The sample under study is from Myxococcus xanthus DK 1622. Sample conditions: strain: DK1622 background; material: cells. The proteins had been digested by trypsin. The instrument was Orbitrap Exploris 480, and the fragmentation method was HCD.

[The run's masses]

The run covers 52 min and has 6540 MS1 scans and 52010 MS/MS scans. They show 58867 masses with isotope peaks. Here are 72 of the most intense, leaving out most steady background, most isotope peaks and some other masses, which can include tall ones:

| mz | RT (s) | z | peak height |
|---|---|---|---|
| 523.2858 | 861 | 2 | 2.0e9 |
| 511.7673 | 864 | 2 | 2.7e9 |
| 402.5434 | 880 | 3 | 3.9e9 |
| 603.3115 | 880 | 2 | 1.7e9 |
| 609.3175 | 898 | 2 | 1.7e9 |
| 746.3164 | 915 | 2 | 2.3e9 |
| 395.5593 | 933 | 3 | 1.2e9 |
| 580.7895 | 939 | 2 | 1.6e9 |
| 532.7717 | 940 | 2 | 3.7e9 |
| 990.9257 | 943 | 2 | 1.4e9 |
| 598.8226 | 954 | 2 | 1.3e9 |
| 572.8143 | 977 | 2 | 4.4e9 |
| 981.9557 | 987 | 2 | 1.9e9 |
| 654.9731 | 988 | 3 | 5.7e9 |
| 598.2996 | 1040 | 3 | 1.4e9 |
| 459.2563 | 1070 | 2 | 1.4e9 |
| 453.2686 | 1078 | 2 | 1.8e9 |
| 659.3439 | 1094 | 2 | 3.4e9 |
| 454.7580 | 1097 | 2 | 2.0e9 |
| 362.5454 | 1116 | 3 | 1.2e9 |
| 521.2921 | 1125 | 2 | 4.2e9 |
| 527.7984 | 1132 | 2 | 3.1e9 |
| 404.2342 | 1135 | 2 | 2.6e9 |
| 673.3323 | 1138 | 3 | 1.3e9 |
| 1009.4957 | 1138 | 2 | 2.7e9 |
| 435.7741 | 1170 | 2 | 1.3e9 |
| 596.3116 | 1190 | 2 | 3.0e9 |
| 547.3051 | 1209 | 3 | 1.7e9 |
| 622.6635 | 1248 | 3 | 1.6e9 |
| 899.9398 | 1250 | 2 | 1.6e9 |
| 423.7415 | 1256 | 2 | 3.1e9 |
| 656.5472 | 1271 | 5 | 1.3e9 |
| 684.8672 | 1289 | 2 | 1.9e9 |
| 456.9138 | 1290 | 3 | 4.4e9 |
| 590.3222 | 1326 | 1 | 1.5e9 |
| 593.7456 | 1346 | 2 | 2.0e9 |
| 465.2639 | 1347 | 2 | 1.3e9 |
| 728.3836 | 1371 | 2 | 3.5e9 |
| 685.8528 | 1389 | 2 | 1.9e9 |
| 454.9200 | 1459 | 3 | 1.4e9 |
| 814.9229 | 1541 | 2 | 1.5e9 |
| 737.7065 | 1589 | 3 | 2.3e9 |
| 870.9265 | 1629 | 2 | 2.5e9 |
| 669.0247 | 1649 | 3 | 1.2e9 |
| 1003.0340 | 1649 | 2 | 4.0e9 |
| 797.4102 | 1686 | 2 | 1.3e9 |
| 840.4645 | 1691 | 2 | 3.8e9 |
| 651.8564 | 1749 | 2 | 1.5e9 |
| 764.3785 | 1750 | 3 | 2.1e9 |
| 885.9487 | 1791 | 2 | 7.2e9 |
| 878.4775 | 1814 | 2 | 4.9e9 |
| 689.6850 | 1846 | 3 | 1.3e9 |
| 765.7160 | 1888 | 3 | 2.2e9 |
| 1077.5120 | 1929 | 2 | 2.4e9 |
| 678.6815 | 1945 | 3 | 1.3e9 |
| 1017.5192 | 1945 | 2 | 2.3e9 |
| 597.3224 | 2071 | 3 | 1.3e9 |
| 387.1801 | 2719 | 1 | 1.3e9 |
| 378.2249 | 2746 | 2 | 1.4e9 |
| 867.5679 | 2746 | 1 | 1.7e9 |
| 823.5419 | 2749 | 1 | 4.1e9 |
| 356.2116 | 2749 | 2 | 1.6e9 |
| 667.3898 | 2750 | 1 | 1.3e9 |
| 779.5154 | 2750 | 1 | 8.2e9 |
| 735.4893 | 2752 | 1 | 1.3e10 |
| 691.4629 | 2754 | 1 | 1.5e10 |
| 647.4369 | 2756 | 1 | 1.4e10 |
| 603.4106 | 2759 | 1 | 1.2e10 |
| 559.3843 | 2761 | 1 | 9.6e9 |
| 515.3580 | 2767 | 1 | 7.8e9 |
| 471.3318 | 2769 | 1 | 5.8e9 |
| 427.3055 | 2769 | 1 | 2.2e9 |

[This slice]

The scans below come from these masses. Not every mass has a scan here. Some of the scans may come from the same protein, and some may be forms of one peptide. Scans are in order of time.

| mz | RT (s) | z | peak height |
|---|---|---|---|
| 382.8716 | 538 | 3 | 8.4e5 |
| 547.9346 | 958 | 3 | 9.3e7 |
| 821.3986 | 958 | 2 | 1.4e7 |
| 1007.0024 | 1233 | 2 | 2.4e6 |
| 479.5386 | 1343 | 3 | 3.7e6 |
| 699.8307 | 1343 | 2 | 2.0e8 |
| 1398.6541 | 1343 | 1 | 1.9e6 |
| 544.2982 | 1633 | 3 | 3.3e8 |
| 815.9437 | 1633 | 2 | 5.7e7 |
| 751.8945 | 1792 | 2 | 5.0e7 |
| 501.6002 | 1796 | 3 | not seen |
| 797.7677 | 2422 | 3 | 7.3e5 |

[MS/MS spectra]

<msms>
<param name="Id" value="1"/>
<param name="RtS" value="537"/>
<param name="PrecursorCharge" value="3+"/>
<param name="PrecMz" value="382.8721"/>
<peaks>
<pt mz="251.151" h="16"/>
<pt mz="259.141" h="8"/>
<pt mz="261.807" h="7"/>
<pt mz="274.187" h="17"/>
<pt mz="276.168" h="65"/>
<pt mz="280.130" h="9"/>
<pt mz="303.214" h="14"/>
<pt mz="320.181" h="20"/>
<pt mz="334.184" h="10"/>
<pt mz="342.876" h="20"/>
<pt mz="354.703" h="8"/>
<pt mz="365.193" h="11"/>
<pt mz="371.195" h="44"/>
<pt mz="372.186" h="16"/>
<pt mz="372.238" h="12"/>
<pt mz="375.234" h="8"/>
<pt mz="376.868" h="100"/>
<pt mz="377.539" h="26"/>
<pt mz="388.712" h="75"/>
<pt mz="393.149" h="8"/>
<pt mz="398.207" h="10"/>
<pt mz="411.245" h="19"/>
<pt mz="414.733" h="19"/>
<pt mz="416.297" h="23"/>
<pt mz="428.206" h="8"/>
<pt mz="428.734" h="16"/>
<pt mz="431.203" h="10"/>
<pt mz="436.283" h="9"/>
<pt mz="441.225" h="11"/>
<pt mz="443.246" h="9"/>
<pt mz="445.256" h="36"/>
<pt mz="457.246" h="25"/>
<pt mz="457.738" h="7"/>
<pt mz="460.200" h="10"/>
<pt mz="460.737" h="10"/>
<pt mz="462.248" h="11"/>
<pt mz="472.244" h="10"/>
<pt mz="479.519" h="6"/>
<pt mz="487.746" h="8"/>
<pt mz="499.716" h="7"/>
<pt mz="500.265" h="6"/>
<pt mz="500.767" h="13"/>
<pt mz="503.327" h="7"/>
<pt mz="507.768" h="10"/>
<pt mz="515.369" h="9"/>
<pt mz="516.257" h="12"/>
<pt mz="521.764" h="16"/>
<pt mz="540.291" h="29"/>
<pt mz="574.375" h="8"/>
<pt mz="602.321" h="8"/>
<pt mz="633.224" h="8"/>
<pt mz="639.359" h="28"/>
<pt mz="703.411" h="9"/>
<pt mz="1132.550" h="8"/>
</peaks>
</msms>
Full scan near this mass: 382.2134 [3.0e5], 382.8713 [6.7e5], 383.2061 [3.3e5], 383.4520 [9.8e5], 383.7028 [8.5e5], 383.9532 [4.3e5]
Proposed peptide: EQLHVEHVR [0.99]
Source protein: histidine kinase (MXAN_3290, Q1D784)
Fragment matches: 251.151: internal LH, 274.187: y2, 320.181: y5 2+, 371.195: b3, 376.868: parent-H2O 3+, 388.712: y6 2+, 411.245: y3, 428.206: b7-H2O 2+, 445.256: y7 2+, 500.767: y8-NH3 2+, 540.291: y4, 639.359: y5

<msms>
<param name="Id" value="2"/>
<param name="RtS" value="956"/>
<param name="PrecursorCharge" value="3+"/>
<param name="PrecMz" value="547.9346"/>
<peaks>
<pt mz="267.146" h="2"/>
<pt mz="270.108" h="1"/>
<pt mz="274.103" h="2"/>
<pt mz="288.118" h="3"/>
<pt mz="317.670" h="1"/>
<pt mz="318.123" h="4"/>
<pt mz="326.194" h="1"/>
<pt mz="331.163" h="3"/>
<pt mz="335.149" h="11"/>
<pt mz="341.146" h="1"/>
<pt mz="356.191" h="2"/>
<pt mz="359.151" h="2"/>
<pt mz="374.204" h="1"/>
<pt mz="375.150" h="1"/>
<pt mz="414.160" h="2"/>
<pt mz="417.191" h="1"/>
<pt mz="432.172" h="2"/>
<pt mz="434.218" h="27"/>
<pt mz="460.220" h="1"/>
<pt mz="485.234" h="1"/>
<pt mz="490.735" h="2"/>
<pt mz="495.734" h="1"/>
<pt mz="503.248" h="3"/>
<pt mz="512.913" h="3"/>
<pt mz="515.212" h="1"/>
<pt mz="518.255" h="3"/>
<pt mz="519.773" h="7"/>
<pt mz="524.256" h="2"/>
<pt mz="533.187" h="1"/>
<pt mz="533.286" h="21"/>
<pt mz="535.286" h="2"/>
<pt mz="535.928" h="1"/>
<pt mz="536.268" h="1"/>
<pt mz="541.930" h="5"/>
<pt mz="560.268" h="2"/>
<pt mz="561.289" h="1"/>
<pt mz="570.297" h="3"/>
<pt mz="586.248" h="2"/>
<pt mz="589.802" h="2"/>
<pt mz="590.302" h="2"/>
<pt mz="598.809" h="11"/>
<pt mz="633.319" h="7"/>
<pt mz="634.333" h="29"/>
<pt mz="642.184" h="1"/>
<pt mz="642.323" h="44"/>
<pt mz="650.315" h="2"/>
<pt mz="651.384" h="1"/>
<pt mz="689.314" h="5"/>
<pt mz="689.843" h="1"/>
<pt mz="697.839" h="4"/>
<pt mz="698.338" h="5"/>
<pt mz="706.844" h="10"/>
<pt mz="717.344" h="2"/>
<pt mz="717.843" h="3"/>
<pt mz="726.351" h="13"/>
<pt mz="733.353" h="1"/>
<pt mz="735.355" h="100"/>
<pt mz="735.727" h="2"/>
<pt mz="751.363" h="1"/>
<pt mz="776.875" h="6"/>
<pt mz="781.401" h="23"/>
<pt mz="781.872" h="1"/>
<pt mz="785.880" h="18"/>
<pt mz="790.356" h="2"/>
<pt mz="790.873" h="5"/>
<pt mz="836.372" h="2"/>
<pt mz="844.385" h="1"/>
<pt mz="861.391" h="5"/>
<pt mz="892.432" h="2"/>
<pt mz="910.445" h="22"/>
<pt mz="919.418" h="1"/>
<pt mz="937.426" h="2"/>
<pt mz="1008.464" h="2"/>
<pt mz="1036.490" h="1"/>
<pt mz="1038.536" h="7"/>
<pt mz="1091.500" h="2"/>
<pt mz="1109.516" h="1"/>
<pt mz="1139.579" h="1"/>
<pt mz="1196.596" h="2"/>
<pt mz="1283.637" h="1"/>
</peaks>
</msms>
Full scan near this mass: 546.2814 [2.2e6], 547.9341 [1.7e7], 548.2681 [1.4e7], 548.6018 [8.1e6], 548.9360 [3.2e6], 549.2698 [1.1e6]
Proposed peptide: ATGESGTKEFTVVC[Carbamidomethyl]R [0.99]
Source protein: Aconitate hydratase (acnA, Q1DCK3)
Fragment matches: 267.146: y4 2+, 270.108: internal TGE-H2O, 274.103: internal GES, 288.118: internal TGE, 317.670: y5 2+, 318.123: y2-NH3, 331.163: a4, 335.149: y2, 341.146: b4-H2O, 359.151: b4, 374.204: internal SGTK, 375.150: internal TGES, 417.191: y3-NH3, 434.218: y3, 460.220: internal TVVC[Carbamidomethyl], 495.734: b10-H2O 2+, 519.773: y8 2+, 524.256: y14 3+, 533.286: y4, 541.930: parent-H2O 3+, 561.289: y9-H2O 2+, 570.297: y9 2+, 586.248: b7-H2O, 589.802: y10-H2O 2+, 590.302: y10-H2O 2+ isotope, 598.809: y10 2+, 633.319: y11-H2O 2+, 634.333: y5, 642.323: y11 2+, 697.839: y12-H2O 2+, 698.338: y12-H2O 2+ isotope, 706.844: y12 2+, 726.351: y13-H2O 2+, 735.355: y13 2+, 776.875: y14-H2O 2+, 781.401: y6, 785.880: y14 2+, 861.391: b9, 892.432: y7-H2O, 910.445: y7, 1008.464: b10, 1038.536: y8, 1091.500: b11-H2O, 1109.516: b11, 1139.579: y9, 1196.596: y10, 1283.637: y11

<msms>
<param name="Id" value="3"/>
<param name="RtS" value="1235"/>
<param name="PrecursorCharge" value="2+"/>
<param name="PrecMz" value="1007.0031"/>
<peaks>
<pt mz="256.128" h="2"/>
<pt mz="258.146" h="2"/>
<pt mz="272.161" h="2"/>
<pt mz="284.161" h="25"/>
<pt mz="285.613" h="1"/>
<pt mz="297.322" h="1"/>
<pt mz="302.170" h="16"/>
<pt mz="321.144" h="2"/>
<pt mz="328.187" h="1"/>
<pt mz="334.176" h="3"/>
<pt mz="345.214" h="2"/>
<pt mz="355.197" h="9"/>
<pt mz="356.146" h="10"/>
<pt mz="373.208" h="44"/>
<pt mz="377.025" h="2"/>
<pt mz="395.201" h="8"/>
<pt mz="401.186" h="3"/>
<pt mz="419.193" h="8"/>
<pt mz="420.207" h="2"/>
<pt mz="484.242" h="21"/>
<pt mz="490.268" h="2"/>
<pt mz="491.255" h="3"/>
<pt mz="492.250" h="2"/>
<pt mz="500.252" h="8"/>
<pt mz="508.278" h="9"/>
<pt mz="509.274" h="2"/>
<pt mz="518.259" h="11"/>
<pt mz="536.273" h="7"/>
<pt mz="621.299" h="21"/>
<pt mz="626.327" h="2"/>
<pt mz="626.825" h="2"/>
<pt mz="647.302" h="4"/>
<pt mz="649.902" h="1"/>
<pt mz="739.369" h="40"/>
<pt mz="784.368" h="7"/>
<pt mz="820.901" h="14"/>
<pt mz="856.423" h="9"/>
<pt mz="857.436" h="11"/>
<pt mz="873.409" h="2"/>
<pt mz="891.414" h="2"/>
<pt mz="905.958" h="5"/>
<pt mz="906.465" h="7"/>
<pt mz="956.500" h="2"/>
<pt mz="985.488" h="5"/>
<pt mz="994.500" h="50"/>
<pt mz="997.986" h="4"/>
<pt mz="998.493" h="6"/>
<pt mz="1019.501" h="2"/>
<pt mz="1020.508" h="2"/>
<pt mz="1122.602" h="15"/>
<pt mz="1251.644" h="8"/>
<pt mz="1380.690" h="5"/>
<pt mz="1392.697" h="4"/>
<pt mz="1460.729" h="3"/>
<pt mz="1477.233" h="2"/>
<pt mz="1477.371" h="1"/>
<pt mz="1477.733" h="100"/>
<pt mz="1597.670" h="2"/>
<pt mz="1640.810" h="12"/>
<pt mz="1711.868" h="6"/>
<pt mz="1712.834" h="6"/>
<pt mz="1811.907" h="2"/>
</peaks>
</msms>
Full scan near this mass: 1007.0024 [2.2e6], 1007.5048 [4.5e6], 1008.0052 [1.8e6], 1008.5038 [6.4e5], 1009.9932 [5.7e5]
Proposed peptide: unassigned

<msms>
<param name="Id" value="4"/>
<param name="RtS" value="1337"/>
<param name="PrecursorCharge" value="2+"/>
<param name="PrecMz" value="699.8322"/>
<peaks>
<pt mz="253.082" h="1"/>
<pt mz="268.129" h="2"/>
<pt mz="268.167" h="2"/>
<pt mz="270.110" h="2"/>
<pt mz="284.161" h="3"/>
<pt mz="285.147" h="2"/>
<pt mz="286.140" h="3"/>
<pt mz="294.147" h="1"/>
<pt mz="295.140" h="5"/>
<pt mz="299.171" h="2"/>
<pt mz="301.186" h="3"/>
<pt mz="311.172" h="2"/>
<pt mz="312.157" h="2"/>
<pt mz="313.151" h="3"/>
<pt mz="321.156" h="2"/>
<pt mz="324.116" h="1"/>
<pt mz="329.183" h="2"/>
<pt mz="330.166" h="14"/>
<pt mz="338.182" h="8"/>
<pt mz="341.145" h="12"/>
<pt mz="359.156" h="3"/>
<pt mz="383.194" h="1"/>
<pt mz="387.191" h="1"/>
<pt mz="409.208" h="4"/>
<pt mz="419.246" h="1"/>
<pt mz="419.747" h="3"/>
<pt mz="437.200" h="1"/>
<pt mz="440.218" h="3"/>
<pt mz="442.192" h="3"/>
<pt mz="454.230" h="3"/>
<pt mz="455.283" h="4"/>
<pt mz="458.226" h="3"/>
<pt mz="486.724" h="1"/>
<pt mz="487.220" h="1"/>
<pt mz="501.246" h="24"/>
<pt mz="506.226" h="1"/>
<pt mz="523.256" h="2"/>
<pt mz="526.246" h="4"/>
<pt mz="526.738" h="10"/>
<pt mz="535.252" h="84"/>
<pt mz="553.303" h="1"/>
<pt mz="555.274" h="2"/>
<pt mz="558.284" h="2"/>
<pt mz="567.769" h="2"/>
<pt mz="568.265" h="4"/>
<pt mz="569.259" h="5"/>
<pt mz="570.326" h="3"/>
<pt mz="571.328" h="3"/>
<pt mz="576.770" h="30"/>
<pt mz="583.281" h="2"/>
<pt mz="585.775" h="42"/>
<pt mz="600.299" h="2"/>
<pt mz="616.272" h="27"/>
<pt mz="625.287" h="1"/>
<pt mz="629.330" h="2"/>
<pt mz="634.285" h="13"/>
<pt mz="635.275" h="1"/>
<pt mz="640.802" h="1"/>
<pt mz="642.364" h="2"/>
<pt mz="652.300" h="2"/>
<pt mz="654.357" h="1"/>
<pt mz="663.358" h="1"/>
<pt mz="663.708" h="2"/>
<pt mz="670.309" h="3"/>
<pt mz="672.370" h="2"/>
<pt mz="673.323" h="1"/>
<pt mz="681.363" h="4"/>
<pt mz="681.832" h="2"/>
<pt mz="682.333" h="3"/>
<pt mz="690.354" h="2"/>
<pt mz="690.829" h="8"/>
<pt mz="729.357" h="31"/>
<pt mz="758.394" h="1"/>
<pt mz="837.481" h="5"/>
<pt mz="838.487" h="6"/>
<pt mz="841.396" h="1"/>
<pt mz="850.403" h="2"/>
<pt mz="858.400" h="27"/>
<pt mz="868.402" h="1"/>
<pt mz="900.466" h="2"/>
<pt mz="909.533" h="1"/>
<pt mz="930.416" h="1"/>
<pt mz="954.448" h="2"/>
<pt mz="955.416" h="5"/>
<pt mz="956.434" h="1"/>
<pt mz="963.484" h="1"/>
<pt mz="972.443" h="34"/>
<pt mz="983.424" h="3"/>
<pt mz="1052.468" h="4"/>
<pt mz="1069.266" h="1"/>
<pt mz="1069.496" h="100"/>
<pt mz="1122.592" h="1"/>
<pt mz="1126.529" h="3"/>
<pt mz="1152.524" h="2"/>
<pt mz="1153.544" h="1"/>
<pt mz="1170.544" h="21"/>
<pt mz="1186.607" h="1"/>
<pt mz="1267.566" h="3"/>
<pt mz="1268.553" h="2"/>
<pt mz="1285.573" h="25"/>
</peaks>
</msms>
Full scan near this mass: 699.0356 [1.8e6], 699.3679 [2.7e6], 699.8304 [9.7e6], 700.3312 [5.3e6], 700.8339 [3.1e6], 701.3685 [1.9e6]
Proposed peptide: IDTPNELDYYR [0.99]
Source protein: Aconitate hydratase (acnA, Q1DCK3)
Fragment matches: 295.140: internal TPN-H2O, 312.157: b3-H2O, 313.151: internal TPN, 321.156: y2-NH3, 330.166: b3, 338.182: y2, 341.145: internal PNE, 409.208: b4-H2O, 442.192: internal TPNE, 454.230: internal PNEL, 486.724: y7 2+, 501.246: y3, 523.256: b5-H2O, 526.246: y8-H2O 2+, 526.738: y8-NH3 2+, 535.252: y8 2+, 569.259: internal PNELD, 576.770: y9-H2O 2+, 585.775: y9 2+, 616.272: y4, 634.285: y10-H2O 2+, 652.300: b6-H2O, 670.309: b6, 690.829: parent-H2O 2+, 729.357: y5, 858.400: y6, 955.416: y7-NH3, 972.443: y7, 1052.468: y8-NH3, 1069.496: y8, 1152.524: y9-H2O, 1170.544: y9, 1267.566: y10-H2O, 1268.553: y10-NH3, 1285.573: y10
Probably mixed in: TSSPAAGVDSGIAAAPVAPATPGK (3+), giving 301.186: y3, 570.326: y6, 837.481: y9, 930.416: b11

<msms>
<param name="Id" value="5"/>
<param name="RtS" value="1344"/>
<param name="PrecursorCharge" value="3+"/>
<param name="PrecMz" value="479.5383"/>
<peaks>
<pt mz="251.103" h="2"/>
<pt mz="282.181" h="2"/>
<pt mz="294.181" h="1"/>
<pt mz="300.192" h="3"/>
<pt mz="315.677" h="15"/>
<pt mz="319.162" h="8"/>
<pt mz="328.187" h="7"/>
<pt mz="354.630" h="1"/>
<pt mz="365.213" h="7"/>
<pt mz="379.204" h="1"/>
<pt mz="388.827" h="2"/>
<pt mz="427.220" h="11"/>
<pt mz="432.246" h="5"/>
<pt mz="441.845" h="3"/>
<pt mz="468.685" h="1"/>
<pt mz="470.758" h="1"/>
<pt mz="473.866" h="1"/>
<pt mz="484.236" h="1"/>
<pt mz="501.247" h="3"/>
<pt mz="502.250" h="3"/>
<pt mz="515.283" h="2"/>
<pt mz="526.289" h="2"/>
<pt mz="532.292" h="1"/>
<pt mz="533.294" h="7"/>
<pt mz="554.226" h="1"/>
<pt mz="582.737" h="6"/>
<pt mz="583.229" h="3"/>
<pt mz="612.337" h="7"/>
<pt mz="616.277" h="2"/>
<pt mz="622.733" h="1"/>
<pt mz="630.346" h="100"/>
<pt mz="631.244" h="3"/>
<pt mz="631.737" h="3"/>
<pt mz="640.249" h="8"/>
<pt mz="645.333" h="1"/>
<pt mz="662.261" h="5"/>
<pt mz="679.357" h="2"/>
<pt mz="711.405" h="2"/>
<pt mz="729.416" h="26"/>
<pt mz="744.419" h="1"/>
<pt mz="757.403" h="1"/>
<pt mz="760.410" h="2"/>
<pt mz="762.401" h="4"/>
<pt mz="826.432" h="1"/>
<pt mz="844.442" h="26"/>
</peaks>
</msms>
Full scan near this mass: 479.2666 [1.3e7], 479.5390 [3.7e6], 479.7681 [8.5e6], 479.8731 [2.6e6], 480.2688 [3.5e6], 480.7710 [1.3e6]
Proposed peptide: IDTPNELDYYR with a calcium ion in place of two protons (+37.947 Da); the site is not settled [0.40]
Source protein: Aconitate hydratase (acnA, Q1DCK3), if the peptide is right
Fragment matches: 427.220: b4, 441.845: y10 3+, 473.866: parent-NH3 3+, 501.247: y3, 554.226: y8 2+, 616.277: y4, 662.261: y10 2+

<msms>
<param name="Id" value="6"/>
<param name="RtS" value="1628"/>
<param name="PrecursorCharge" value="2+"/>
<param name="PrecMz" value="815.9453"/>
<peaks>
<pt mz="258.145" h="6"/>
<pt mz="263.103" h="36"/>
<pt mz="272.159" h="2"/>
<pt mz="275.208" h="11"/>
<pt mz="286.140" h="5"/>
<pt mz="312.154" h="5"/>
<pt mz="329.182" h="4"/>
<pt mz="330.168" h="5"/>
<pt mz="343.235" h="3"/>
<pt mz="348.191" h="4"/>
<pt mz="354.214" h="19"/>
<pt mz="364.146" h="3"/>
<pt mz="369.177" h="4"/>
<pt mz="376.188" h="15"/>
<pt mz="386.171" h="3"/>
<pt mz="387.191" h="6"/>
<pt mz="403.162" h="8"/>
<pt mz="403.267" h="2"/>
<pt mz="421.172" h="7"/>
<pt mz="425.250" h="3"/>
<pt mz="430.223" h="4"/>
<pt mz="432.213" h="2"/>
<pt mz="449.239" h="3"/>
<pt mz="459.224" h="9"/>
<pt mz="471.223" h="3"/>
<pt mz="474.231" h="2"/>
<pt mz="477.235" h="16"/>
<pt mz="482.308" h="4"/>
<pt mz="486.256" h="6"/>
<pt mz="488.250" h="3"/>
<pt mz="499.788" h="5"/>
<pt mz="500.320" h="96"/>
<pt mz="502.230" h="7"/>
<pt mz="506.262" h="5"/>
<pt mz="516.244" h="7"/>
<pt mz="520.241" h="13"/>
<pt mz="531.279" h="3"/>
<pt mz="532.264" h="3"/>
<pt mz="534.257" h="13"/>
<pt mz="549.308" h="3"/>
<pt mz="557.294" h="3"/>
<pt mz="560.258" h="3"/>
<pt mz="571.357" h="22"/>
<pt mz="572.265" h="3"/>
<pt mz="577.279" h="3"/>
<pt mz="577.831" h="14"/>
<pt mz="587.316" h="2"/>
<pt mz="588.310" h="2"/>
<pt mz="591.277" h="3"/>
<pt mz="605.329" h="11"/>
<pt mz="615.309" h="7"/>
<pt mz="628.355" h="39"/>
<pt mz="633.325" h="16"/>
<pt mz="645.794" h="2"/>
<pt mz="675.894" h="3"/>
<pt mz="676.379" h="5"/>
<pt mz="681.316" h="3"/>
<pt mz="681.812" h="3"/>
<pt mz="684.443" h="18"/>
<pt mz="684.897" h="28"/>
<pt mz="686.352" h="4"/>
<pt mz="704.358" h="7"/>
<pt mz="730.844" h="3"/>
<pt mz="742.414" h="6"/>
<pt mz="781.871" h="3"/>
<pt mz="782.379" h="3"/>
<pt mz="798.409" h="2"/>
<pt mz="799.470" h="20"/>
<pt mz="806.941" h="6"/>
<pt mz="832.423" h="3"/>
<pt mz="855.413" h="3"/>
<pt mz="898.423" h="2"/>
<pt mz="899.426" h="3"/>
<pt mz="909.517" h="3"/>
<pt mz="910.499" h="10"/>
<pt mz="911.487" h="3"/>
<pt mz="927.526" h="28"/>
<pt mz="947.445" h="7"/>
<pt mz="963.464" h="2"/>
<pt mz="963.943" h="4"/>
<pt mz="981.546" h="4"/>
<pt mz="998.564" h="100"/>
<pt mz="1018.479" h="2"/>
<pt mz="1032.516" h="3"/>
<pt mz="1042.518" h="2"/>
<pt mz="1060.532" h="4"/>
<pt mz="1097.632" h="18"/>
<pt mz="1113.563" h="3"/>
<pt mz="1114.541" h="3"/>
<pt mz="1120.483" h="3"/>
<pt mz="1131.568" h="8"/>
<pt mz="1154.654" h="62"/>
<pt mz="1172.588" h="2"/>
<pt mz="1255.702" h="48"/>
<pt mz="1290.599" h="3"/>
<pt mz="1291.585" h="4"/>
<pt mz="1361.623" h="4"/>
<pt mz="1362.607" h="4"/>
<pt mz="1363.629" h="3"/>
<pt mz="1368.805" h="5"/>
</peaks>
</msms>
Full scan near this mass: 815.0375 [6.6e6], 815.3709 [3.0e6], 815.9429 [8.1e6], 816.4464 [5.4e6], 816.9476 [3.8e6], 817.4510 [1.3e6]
Proposed peptide: FDITGVAQDLAPQKK [0.99]
Source protein: Aconitate hydratase (acnA, Q1DCK3)
Fragment matches: 258.145: internal TGV, 263.103: b2, 272.159: internal ITG, 275.208: y2, 312.154: internal DIT-H2O, 329.182: internal TGVA, 330.168: internal DIT, 348.191: a3, 354.214: internal PQK, 376.188: b3, 387.191: internal DITG, 403.267: y3, 425.250: internal APQK, 449.239: a4, 459.224: b4-H2O, 477.235: b4, 482.308: y4-H2O, 499.788: y9 2+, 500.320: y4, 506.262: a5, 516.244: b5-H2O, 534.257: b5, 571.357: y5, 577.831: y11 2+, 605.329: a6, 615.309: b6-H2O, 628.355: y12 2+, 633.325: b6, 675.894: y13-H2O 2+, 676.379: y13-NH3 2+, 684.443: y6, 684.897: y13 2+, 686.352: b7-H2O, 704.358: b7, 742.414: y14 2+, 799.470: y7, 806.941: parent-H2O 2+, 832.423: b8, 909.517: y8-H2O, 910.499: y8-NH3, 927.526: y8, 947.445: b9, 981.546: y9-NH3, 998.564: y9, 1042.518: b10-H2O, 1060.532: b10, 1097.632: y10, 1113.563: b11-H2O, 1114.541: b11-NH3, 1131.568: b11, 1154.654: y11, 1255.702: y12

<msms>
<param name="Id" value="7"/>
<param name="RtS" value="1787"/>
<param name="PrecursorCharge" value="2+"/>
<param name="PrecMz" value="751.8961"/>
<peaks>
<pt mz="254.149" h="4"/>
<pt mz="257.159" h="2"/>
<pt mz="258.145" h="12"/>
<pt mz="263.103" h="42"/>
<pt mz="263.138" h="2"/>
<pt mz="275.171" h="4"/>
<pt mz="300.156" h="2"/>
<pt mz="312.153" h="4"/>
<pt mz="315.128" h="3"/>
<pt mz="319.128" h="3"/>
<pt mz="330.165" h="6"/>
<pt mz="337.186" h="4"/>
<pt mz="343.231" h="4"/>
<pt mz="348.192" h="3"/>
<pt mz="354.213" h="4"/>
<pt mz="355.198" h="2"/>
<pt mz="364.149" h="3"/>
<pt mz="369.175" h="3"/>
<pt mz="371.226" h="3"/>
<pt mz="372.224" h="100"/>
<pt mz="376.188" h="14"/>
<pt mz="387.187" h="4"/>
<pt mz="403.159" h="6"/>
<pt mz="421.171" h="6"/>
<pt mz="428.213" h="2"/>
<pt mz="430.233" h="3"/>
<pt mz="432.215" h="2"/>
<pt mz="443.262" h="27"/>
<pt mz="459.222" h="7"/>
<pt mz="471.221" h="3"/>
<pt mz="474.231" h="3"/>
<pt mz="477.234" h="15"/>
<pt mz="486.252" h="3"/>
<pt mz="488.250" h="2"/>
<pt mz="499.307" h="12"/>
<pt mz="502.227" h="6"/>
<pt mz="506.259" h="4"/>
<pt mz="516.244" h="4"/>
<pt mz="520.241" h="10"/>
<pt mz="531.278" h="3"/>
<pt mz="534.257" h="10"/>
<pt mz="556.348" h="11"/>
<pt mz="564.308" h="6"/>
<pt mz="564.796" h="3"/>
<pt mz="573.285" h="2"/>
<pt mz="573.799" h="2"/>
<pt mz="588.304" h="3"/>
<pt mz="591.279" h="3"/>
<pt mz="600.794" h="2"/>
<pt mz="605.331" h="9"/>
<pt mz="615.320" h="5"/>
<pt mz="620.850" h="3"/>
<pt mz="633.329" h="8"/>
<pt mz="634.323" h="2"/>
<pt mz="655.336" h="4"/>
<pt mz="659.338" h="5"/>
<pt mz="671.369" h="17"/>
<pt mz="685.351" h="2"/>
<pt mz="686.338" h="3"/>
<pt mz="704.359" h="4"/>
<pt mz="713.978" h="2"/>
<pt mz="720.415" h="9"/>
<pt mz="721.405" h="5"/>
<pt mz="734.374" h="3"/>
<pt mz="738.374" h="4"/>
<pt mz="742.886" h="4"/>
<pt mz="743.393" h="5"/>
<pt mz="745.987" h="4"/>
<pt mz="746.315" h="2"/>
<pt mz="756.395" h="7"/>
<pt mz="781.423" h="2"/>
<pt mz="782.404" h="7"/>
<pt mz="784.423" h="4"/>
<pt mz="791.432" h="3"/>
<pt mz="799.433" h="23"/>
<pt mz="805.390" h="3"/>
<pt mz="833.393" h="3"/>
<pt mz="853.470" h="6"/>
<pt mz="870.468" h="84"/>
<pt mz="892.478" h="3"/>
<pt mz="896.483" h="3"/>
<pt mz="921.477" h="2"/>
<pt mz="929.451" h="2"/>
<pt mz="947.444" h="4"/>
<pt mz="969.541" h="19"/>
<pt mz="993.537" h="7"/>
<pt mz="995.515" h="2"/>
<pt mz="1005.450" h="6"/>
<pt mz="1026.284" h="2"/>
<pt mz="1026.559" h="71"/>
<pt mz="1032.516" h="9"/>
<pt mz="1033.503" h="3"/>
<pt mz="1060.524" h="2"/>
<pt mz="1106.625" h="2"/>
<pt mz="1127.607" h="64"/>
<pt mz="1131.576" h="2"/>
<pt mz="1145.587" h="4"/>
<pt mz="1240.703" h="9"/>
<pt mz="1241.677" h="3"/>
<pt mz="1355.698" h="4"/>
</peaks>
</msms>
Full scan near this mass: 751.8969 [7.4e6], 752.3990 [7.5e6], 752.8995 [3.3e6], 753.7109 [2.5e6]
Compared with scan 6, the neutral mass is about 128.10 Da lighter. Shared peaks include scan 6's b3, b4, b5, b6, b7, b9, b10 and b11. Moved by the same mass: that scan's y3 to 275.171 (y2 here), y4 to 372.224 (y3 here), y5 to 443.262 (y4 here), y6 to 556.348 (y5 here), y7 to 671.369 (y6 here).
Proposed peptide: FDITGVAQDLAPQK [0.99]
Source protein: Aconitate hydratase (acnA, Q1DCK3)
Fragment matches: 257.159: y2-H2O, 258.145: y2-NH3, 263.103: b2, 275.171: y2, 300.156: internal DLA, 315.128: internal AQD, 330.165: internal DIT, 348.192: a3, 354.213: y3-H2O, 355.198: y3-NH3, 372.224: y3, 376.188: b3, 387.187: internal DITG, 428.213: internal AQDL, 443.262: y4, 459.222: b4-H2O, 477.234: b4, 506.259: a5, 516.244: b5-H2O, 534.257: b5, 556.348: y5, 564.308: y11 2+, 605.331: a6, 615.320: b6-H2O, 620.850: y12 2+, 633.329: b6, 671.369: y6, 704.359: b7, 742.886: parent-H2O 2+, 743.393: parent-NH3 2+, 781.423: y7-H2O, 782.404: y7-NH3, 799.433: y7, 870.468: y8, 929.451: b9-H2O, 947.444: b9, 969.541: y9, 1026.559: y10, 1060.524: b10, 1127.607: y11, 1131.576: b11, 1240.703: y12, 1355.698: y13

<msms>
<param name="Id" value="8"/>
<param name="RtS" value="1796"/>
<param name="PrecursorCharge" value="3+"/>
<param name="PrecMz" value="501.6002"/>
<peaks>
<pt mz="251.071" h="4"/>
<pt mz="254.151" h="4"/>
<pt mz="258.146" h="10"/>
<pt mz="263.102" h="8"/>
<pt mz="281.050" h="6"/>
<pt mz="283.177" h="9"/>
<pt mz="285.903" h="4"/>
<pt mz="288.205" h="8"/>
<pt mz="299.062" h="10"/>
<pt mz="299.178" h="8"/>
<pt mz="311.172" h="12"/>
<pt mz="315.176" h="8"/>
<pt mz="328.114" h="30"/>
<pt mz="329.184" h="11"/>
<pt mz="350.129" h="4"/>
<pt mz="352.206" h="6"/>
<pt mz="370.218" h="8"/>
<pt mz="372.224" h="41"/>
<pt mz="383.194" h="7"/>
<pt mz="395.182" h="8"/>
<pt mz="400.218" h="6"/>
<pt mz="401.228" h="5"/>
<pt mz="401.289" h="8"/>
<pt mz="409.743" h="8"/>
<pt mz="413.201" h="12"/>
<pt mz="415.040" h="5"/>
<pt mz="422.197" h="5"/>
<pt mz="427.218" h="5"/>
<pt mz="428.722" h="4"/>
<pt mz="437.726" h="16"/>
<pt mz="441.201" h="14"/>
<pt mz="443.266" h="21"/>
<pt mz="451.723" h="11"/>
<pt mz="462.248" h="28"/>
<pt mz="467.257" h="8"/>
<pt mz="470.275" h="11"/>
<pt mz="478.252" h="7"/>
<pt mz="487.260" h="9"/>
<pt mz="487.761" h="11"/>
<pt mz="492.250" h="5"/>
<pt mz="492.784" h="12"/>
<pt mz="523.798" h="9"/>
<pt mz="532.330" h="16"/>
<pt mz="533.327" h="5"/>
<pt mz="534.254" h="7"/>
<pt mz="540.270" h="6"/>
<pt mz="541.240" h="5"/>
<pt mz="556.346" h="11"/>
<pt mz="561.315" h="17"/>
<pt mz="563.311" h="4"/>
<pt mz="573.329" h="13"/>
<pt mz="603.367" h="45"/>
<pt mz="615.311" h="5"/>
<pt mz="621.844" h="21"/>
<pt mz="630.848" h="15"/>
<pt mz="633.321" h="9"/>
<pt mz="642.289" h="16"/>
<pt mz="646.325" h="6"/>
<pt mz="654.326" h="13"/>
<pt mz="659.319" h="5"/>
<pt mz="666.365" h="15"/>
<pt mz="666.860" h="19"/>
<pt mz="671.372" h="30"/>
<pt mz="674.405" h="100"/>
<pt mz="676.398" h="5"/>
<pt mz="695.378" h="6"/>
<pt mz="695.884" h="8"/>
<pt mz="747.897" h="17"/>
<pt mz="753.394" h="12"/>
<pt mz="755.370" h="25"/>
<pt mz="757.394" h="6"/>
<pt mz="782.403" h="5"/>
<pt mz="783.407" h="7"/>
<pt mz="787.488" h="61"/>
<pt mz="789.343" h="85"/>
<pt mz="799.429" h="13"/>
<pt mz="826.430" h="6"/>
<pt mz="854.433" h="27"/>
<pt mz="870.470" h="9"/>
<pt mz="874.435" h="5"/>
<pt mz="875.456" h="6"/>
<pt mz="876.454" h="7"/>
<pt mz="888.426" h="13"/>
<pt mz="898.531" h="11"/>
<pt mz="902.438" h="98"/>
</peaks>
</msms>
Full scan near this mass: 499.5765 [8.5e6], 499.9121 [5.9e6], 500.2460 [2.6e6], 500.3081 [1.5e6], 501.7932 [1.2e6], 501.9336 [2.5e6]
Same neutral mass as scan 7, at another charge and at about the same time. Recurring here: that scan's b5, b6, y3, y4, y5, y6, y7 and y8.
Proposed peptide: FDITGVAQDLAPQK [0.90]
Source protein: Aconitate hydratase (acnA, Q1DCK3)
Fragment matches: 258.146: y2-NH3, 263.102: b2, 372.224: y3, 400.218: y7 2+, 427.218: y8-NH3 2+, 443.266: y4, 534.254: b5, 556.346: y5, 615.311: b6-H2O, 633.321: b6, 671.372: y6, 782.403: y7-NH3, 799.429: y7, 870.470: y8
Probably mixed in: NTLAAMLIR (2+), giving 288.205: y2, 329.184: b3, 401.289: y3, 532.330: y4, 603.367: y5, 674.405: y6, 787.488: y7

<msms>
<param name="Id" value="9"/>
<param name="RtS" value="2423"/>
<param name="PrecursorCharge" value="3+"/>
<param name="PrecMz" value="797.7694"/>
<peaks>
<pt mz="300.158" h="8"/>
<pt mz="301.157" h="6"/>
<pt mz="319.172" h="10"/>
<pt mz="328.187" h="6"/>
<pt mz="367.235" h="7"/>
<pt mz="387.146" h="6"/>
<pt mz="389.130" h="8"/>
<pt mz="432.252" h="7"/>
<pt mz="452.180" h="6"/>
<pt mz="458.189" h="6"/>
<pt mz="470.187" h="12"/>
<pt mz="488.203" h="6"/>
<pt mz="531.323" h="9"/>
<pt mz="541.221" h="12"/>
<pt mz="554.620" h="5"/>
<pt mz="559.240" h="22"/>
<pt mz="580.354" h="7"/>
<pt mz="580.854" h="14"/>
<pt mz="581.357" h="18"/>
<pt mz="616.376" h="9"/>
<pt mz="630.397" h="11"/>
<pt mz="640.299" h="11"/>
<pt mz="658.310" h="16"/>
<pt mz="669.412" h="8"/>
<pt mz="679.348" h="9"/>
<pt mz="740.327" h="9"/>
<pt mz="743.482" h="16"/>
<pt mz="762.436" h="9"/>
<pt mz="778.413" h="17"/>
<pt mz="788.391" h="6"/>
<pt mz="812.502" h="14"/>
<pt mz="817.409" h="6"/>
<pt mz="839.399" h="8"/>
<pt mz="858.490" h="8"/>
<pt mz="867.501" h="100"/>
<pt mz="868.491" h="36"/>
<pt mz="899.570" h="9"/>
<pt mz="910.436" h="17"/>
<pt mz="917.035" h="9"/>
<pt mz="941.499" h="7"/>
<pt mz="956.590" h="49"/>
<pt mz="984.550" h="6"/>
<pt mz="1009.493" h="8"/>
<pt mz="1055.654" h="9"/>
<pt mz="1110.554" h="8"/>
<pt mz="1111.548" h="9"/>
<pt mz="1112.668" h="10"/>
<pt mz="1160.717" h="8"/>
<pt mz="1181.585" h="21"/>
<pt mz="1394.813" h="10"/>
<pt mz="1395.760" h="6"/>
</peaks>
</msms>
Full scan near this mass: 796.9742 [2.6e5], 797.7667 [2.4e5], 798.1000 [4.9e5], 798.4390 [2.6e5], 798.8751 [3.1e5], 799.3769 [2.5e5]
Proposed peptide: DGDTVAVPLEGPQGVGGVLVVLGSR [0.99]
Source protein: histidine kinase (MXAN_3290, Q1D784)
Fragment matches: 300.158: internal LEG, 301.157: y3-H2O, 319.172: y3, 367.235: internal VAVP, 389.130: b4, 432.252: y4, 470.187: b5-H2O, 488.203: b5, 531.323: y5, 541.221: b6-H2O, 559.240: b6, 630.397: y6, 640.299: b7-H2O, 658.310: b7, 743.482: y7, 762.436: y16 2+, 858.490: y18-H2O 2+, 867.501: y18 2+, 899.570: y9, 917.035: y19 2+, 956.590: y10, 1055.654: y11, 1112.668: y12, 1394.813: y15

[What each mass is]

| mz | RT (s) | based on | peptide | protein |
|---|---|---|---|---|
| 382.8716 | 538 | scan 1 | EQLHVEHVR | histidine kinase (Q1D784) |
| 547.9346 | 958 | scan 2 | ATGESGTKEFTVVC[Carbamidomethyl]R | acnA |
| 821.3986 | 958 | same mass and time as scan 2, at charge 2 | ATGESGTKEFTVVC[Carbamidomethyl]R | acnA |
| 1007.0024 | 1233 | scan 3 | unknown | - |
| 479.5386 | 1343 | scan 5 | IDTPNELDYYR with a calcium ion in place of two protons (+37.947 Da); the site is not settled (only a guess) | acnA, if the peptide is right |
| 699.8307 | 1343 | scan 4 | IDTPNELDYYR | acnA |
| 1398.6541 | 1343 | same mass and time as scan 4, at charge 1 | IDTPNELDYYR | acnA |
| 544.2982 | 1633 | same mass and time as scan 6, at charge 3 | FDITGVAQDLAPQKK | acnA |
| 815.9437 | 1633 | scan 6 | FDITGVAQDLAPQKK | acnA |
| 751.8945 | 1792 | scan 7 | FDITGVAQDLAPQK | acnA |
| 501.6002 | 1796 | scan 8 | FDITGVAQDLAPQK | acnA |
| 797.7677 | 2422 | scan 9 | DGDTVAVPLEGPQGVGGVLVVLGSR | histidine kinase (Q1D784) |

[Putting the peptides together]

- Scans 1 and 9: 2 peptides of histidine kinase (MXAN_3290, Q1D784). These scans cover residues 53-61 and 90-114 of its 530 residues.
- Scans 2, 4, 6, 7 and 8: 4 peptides of Aconitate hydratase (acnA, Q1DCK3). These scans cover residues 850-864 and 869-894 of its 909 residues. Scan 5 may belong here too.